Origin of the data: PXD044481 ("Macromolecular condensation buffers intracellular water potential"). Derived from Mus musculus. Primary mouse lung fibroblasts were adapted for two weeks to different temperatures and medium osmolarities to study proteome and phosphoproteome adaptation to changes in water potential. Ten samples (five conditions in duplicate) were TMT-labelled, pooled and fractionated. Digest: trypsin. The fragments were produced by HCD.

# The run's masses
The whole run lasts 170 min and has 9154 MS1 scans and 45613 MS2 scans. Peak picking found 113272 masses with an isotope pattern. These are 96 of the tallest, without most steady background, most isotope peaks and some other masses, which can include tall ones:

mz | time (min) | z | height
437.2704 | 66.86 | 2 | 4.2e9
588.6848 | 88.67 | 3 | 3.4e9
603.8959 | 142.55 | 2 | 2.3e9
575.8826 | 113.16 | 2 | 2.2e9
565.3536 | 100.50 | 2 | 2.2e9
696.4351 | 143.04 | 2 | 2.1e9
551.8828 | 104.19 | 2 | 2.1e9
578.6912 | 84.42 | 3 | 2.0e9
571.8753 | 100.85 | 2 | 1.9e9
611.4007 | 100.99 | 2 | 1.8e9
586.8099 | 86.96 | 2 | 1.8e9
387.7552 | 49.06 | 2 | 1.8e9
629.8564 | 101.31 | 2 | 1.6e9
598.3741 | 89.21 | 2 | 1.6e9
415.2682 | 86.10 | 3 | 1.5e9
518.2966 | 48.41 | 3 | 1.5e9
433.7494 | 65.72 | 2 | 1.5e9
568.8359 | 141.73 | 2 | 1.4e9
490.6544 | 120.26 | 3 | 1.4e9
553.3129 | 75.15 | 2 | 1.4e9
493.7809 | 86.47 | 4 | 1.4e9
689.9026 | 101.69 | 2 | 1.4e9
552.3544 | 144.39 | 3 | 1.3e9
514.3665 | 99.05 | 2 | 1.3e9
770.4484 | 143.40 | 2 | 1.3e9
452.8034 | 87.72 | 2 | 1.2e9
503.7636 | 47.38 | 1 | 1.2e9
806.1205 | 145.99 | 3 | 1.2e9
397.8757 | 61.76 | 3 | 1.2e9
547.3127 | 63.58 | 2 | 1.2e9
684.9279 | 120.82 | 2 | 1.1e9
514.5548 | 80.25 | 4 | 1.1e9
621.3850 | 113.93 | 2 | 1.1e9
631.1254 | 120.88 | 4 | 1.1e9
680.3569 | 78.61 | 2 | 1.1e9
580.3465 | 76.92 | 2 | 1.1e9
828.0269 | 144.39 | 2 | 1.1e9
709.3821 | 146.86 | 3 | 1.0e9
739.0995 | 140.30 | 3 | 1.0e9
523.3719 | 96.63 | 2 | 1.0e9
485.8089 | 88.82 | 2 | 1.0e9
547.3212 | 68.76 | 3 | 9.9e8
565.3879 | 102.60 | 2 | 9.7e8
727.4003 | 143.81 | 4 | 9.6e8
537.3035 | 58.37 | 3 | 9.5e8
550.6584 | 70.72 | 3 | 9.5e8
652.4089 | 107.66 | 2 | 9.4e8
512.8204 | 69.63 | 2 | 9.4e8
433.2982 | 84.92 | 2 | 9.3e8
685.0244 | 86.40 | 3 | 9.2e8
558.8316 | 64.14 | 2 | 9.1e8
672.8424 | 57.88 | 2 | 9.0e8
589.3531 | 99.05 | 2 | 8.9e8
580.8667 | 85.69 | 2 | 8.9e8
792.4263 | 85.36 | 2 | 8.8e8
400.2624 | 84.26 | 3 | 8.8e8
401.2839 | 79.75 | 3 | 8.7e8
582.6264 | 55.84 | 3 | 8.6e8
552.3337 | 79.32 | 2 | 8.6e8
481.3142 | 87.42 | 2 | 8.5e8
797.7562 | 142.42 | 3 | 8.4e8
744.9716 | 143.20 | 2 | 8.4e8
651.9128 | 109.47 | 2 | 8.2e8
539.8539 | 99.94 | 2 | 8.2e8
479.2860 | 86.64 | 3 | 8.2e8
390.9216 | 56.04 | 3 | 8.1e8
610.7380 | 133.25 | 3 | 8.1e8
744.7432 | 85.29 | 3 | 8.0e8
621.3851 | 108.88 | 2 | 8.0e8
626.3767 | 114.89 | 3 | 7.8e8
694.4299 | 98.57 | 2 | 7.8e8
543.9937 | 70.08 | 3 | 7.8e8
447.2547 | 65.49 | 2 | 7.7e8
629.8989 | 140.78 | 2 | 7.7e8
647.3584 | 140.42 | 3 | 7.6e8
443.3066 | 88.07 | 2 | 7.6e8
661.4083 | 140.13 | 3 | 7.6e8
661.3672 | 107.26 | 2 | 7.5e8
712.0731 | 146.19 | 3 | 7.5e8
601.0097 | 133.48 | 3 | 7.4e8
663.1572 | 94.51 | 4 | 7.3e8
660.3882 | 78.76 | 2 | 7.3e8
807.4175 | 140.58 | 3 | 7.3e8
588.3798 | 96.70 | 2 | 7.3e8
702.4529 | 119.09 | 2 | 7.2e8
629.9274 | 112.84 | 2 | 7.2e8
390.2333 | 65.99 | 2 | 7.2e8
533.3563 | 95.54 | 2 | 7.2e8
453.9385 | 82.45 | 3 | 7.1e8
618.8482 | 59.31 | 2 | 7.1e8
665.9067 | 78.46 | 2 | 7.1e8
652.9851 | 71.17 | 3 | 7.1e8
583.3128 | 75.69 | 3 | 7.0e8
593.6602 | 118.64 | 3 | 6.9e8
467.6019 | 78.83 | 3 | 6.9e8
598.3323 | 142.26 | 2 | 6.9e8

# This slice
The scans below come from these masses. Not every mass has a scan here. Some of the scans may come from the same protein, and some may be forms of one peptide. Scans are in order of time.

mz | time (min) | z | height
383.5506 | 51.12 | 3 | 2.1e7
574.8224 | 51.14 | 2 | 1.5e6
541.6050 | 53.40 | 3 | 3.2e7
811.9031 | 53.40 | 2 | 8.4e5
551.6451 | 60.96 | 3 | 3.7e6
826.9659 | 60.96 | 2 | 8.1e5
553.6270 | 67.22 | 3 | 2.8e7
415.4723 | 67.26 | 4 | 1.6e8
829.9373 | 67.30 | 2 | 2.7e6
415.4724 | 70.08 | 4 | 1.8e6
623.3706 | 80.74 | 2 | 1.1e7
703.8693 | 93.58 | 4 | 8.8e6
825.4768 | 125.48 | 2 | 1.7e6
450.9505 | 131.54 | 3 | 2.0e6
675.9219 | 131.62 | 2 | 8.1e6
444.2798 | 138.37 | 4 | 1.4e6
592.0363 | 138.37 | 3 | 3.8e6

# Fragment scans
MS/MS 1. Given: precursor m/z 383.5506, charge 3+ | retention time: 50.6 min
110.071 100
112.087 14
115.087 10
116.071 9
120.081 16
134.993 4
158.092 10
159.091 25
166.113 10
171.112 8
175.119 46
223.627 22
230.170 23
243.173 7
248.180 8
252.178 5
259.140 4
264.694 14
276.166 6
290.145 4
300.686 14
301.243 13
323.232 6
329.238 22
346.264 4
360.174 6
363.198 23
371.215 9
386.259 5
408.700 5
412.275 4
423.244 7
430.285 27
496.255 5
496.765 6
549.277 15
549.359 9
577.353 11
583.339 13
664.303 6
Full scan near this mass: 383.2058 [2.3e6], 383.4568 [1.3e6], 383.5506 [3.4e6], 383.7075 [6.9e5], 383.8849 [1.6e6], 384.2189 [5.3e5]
Leading candidate: (+229.16)-VRDWSTR (prob. 0.99)
From: Scaffold protein ILK (Ilk, O55222)
What each peak is: 112.087: R-NH3 immonium | 158.092: y1-NH3 | 159.091: W immonium | 175.119: y1 | 230.170: tag ion | 243.173: b2²⁺ | 259.140: y2-NH3 | 276.166: y2 | 300.686: b3²⁺ | 301.243: a1 | 329.238: b1 | 363.198: y3 | 549.277: y4 | 583.339: b3-NH3 | 664.303: y5

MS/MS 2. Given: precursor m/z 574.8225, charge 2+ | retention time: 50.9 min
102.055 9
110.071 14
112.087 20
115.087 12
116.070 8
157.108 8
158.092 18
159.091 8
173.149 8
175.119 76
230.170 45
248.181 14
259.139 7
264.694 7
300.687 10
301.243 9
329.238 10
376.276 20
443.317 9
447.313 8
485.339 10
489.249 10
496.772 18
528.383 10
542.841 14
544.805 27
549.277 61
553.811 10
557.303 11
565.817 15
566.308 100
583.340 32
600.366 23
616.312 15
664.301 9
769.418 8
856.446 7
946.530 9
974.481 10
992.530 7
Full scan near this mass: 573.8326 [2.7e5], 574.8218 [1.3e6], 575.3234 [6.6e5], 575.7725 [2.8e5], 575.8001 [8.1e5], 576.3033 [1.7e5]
The same neutral mass as scan 1, in a different charge state and at about the same time. The peaks in common include scan 1's b1, y1, y4 and y5.
Leading candidate: (+229.16)-VRDWSTR (prob. 0.95)
From: Scaffold protein ILK (Ilk, O55222)
What each peak is: 112.087: R-NH3 immonium | 157.108: y1-H2O | 158.092: y1-NH3 | 159.091: W immonium | 175.119: y1 | 230.170: tag ion | 259.139: y2-NH3 | 301.243: a1 | 329.238: b1 | 485.339: b2 | 549.277: y4 | 565.817: parent-H2O²⁺ | 566.308: parent-NH3²⁺ | 583.340: b3-NH3 | 600.366: b3 | 664.301: y5 | 769.418: b4-NH3 | 856.446: b5-NH3

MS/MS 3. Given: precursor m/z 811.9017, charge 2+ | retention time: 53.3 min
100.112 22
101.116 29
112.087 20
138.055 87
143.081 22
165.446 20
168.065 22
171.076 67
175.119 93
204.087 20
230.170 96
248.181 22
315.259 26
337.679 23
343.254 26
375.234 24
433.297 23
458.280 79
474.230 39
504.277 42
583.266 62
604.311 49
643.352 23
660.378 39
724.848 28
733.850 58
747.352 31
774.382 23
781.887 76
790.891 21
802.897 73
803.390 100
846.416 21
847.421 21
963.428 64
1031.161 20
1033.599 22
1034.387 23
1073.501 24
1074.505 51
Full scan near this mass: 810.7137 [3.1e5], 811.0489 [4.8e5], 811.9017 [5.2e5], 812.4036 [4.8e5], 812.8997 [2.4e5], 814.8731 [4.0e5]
Leading candidate: (+229.16)-LDC(+57.02)ETDREISR (prob. 0.99)
From: Ras-related protein Rab-12 (Rab12, P35283)
What each peak is: 112.087: R-NH3 immonium | 175.119: y1 | 230.170: tag ion | 315.259: a1 | 343.254: b1 | 375.234: y3 | 458.280: b2 | 504.277: y4 | 583.266: y9²⁺ | 643.352: y5-NH3 | 660.378: y5 | 724.848: b10²⁺ | 747.352: b4 | 802.897: parent-H2O²⁺ | 803.390: parent-NH3²⁺ | 963.428: b6

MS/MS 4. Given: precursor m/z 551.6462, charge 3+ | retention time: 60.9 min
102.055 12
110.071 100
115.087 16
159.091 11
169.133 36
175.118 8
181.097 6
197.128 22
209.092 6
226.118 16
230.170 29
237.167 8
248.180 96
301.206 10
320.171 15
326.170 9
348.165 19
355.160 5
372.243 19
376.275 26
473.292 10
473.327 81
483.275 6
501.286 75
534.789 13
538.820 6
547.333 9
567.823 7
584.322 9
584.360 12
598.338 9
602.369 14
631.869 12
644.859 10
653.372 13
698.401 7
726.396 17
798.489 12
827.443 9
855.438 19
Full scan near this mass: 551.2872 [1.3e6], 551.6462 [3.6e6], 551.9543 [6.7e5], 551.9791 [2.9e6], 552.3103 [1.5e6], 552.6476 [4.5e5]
Leading candidate: (+229.16)-AAEPQEPVEPK(+229.16) (prob. 0.99)
From: G/T mismatch-specific thymine DNA glycosylase (Tdg, P56581)
What each peak is: 102.055: E immonium | 230.170: tag ion | 237.167: y2²⁺ | 301.206: b1 | 326.170: int. EPV | 355.160: int. EPQ | 372.243: b2 | 376.275: y1 | 473.292: a3 | 473.327: y2 | 483.275: b3-H2O | 501.286: b3 | 567.823: y8-H2O²⁺ | 584.360: y3-H2O | 598.338: b4 | 602.369: y3 | 698.401: a5 | 726.396: b5 | 798.489: y5 | 827.443: a6 | 855.438: b6

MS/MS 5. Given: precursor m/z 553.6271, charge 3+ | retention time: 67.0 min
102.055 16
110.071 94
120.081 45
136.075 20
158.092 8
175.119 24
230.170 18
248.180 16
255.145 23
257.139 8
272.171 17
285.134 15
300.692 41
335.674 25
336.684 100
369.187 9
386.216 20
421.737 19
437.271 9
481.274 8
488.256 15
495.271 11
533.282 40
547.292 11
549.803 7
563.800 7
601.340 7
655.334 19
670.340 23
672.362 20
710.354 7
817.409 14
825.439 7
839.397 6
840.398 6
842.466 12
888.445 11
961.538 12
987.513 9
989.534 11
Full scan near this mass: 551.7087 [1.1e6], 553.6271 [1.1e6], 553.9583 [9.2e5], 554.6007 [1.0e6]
Leading candidate: (+229.16)-RGNDVAFHFNPR (prob. 0.99)
From: Galectin-3 (Lgals3, P16110)
What each peak is: 110.071: H immonium | 120.081: F immonium | 158.092: y1-NH3 | 175.119: y1 | 230.170: tag ion | 255.145: y2-NH3 | 257.139: int. FH-CO | 272.171: y2 | 285.134: int. FH | 335.674: y5²⁺ | 336.684: b4²⁺ | 369.187: y3-NH3 | 386.216: y3 | 421.737: b6²⁺ | 495.271: b7²⁺ | 533.282: y4 | 563.800: b8²⁺ | 655.334: b4-NH3 | 670.340: y5 | 672.362: b4 | 817.409: y6 | 825.439: b6-NH3 | 842.466: b6 | 888.445: y7 | 961.538: a7 | 987.513: y8 | 989.534: b7

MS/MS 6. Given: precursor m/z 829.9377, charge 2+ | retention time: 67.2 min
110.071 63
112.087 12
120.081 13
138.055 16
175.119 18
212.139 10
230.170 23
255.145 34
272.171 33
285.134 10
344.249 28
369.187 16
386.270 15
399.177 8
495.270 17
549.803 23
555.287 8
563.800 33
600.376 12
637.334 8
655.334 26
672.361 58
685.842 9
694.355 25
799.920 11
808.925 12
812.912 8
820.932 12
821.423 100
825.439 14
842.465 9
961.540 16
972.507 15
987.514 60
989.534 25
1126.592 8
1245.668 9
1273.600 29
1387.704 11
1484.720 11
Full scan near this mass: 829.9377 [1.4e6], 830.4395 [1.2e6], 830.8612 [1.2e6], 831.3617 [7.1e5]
Same neutral mass as scan 5, at another charge and at about the same time. Recurring here: scan 5's b4, b6, b7, b7²⁺, b8²⁺, y1, y2 and y8.
Leading candidate: (+229.16)-RGNDVAFHFNPR (prob. 0.99)
From: Galectin-3 (Lgals3, P16110)
What each peak is: 110.071: H immonium | 112.087: R-NH3 immonium | 120.081: F immonium | 175.119: y1 | 230.170: tag ion | 255.145: y2-NH3 | 272.171: y2 | 285.134: int. FH | 369.187: y3-NH3 | 386.270: b1 | 399.177: int. HFN | 495.270: b7²⁺ | 555.287: b8-NH3²⁺ | 563.800: b8²⁺ | 637.334: b9²⁺ | 655.334: b4-NH3 | 672.361: b4 | 685.842: b10-NH3²⁺ | 694.355: b10²⁺ | 820.932: parent-H2O²⁺ | 821.423: parent-NH3²⁺ | 825.439: b6-NH3 | 842.465: b6 | 961.540: a7 | 972.507: b7-NH3 | 987.514: y8 | 989.534: b7 | 1126.592: b8 | 1273.600: y11 | 1387.704: b10

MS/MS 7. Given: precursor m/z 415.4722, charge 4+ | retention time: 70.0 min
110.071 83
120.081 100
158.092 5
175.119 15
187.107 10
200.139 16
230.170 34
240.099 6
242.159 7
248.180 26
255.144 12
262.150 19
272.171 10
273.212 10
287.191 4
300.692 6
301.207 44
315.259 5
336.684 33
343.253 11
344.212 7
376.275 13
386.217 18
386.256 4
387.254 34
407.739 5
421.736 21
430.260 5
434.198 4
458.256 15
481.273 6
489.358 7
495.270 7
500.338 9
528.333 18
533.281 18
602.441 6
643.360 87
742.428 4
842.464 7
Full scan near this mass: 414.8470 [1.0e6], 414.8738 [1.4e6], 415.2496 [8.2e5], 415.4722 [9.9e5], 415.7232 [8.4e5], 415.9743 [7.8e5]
The same neutral mass as scan 5, at another charge, but 3 min later. The peaks in common include that scan's b4²⁺, b6, b6²⁺, b7²⁺, y1, y2, y3 and y4.
Leading candidate: (+229.16)-RGNDVAFHFNPR (prob. 0.99)
From: Galectin-3 (Lgals3, P16110)
What each peak is: 110.071: H immonium | 120.081: F immonium | 158.092: y1-NH3 | 175.119: y1 | 230.170: tag ion | 255.144: y2-NH3 | 272.171: y2 | 336.684: b4²⁺ | 386.217: y3 | 421.736: b6²⁺ | 495.270: b7²⁺ | 533.281: y4 | 842.464: b6

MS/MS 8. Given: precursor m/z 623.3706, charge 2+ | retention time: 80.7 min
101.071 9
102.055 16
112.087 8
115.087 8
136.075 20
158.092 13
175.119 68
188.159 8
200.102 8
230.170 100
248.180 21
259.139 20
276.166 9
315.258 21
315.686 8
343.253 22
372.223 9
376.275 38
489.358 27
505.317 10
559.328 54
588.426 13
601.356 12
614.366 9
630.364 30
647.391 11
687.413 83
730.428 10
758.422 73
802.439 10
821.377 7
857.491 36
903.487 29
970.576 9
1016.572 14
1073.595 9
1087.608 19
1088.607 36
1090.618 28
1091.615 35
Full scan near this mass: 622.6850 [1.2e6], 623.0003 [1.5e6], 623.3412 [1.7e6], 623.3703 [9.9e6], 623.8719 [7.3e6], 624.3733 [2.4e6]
Leading candidate: (+229.16)-LTDAQVLTR (prob. 0.99)
From: Replication factor C subunit 2 (Rfc2, Q9WUK4)
What each peak is: 101.071: Q immonium | 112.087: R-NH3 immonium | 158.092: y1-NH3 | 175.119: y1 | 200.102: int. AQ | 230.170: tag ion | 259.139: y2-NH3 | 276.166: y2 | 315.258: a1 | 343.253: b1 | 372.223: y3-NH3 | 559.328: b3 | 614.366: parent-H2O²⁺ | 630.364: b4 | 687.413: y6 | 730.428: a5 | 758.422: b5 | 802.439: y7 | 857.491: b6 | 903.487: y8 | 970.576: b7

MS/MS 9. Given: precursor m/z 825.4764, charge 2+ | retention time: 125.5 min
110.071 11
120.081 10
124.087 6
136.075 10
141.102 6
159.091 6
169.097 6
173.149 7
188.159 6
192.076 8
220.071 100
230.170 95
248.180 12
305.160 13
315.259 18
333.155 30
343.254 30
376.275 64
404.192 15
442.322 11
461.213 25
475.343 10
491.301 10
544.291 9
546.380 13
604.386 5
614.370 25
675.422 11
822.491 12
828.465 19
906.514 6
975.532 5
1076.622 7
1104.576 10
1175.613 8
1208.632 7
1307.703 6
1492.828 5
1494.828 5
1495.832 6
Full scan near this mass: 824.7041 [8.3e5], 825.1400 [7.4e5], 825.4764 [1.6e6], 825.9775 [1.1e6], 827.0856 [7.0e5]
Leading candidate: (+229.16)-LVGDVDFEAVK(+229.16) (prob. 0.99)
From: Bifunctional methylenetetrahydrofolate dehydrogenase/cyclohydrolase 2, mitochondrial (Mthfd2l, D3YZG8)
What each peak is: 120.081: F immonium | 230.170: tag ion | 315.259: a1 | 343.254: b1 | 376.275: y1 | 442.322: b2 | 475.343: y2 | 546.380: y3 | 614.370: b4 | 675.422: y4 | 822.491: y5 | 828.465: b6 | 975.532: b7 | 1104.576: b8 | 1175.613: b9 | 1208.632: y9 | 1307.703: y10

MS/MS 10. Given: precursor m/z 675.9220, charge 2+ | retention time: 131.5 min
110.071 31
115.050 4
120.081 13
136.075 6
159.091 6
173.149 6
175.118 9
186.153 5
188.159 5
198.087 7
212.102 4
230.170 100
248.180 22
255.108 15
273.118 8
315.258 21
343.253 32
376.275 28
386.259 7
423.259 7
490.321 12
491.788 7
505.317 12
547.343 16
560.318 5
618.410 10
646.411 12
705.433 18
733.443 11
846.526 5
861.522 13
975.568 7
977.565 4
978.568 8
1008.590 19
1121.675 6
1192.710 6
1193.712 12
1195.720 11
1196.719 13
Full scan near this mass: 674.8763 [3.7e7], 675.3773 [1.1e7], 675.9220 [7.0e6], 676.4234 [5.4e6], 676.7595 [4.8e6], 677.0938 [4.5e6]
Leading candidate: (+229.16)-LFGVSLEK(+229.16) (prob. 0.99)
From: Thioredoxin reductase 3 (Txnrd3, Q99MD6)
What each peak is: 120.081: F immonium | 230.170: tag ion | 315.258: a1 | 343.253: b1 | 376.275: y1 | 490.321: b2 | 505.317: y2 | 547.343: b3 | 646.411: b4 | 705.433: y4 | 733.443: b5 | 846.526: b6 | 861.522: y6 | 975.568: b7 | 1008.590: y7

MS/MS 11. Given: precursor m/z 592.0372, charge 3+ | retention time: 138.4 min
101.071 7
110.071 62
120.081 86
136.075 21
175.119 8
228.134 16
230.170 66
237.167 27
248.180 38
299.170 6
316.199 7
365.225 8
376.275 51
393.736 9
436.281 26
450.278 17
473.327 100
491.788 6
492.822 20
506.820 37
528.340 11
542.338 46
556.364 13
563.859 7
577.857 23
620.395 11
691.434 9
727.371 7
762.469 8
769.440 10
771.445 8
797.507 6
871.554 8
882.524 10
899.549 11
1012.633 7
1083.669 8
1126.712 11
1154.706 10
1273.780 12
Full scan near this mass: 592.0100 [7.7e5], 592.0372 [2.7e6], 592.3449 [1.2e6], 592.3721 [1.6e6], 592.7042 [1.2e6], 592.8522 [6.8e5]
Leading candidate: (+229.16)-TRIEGLLAAFPK(+229.16) (prob. 0.99)
From: Coatomer subunit delta (Arcn1, Q5XJY5)
What each peak is: 120.081: F immonium | 230.170: tag ion | 237.167: y2²⁺ | 365.225: b4²⁺ | 376.275: y1 | 393.736: b5²⁺ | 450.278: b6²⁺ | 473.327: y2 | 506.820: b7²⁺ | 542.338: b8²⁺ | 577.857: b9²⁺ | 620.395: y3 | 691.434: y4 | 762.469: y5 | 769.440: b5-NH3 | 871.554: a6 | 882.524: b6-NH3 | 899.549: b6 | 1012.633: b7 | 1083.669: b8 | 1126.712: a9 | 1154.706: b9

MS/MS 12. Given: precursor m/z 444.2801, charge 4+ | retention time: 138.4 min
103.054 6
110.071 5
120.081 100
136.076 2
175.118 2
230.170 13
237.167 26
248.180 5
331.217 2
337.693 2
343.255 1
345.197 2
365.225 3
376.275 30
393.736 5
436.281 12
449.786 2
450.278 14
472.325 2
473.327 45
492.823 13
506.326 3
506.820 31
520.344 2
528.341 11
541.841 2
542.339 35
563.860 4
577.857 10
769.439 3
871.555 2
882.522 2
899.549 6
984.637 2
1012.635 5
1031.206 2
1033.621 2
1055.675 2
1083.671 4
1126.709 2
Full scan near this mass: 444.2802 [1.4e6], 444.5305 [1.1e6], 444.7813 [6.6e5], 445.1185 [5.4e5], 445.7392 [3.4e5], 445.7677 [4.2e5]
The same neutral mass as scan 11, in a different charge state and at about the same time. The peaks in common include scan 11's b7, b7²⁺, b8, b8²⁺, b9²⁺, y1, y2 and y2²⁺.
Leading candidate: (+229.16)-TRIEGLLAAFPK(+229.16) (prob. 0.99)
From: Coatomer subunit delta (Arcn1, Q5XJY5)
What each peak is: 120.081: F immonium | 230.170: tag ion | 237.167: y2²⁺ | 331.217: b1 | 365.225: b4²⁺ | 376.275: y1 | 393.736: b5²⁺ | 450.278: b6²⁺ | 473.327: y2 | 506.820: b7²⁺ | 542.339: b8²⁺ | 577.857: b9²⁺ | 769.439: b5-NH3 | 871.555: a6 | 882.522: b6-NH3 | 899.549: b6 | 984.637: a7 | 1012.635: b7 | 1055.675: a8 | 1083.671: b8

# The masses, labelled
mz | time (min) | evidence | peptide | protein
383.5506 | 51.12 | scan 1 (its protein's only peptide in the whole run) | (+229.16)-VRDWSTR | Ilk (rests on one peptide)
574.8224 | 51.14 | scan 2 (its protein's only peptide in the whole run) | (+229.16)-VRDWSTR | Ilk (rests on one peptide)
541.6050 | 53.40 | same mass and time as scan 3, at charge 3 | (+229.16)-LDC(+57.02)ETDREISR | Rab12
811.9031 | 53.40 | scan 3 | (+229.16)-LDC(+57.02)ETDREISR | Rab12
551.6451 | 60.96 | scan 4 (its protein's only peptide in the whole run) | (+229.16)-AAEPQEPVEPK(+229.16) | Tdg (rests on one peptide)
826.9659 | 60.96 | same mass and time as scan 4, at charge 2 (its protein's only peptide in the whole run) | (+229.16)-AAEPQEPVEPK(+229.16) | Tdg (rests on one peptide)
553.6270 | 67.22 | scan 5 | (+229.16)-RGNDVAFHFNPR | Lgals3
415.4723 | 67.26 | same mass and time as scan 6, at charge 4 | (+229.16)-RGNDVAFHFNPR | Lgals3
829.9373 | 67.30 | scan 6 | (+229.16)-RGNDVAFHFNPR | Lgals3
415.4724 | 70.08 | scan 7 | (+229.16)-RGNDVAFHFNPR | Lgals3
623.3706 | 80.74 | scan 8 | (+229.16)-LTDAQVLTR | Rfc2
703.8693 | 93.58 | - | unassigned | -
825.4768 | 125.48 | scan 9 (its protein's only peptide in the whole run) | (+229.16)-LVGDVDFEAVK(+229.16) | Mthfd2l (rests on one peptide)
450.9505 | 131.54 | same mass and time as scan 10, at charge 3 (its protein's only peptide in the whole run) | (+229.16)-LFGVSLEK(+229.16) | Txnrd3 (rests on one peptide)
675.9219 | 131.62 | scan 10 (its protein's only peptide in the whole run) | (+229.16)-LFGVSLEK(+229.16) | Txnrd3 (rests on one peptide)
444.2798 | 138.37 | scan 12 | (+229.16)-TRIEGLLAAFPK(+229.16) | Arcn1
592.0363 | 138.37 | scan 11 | (+229.16)-TRIEGLLAAFPK(+229.16) | Arcn1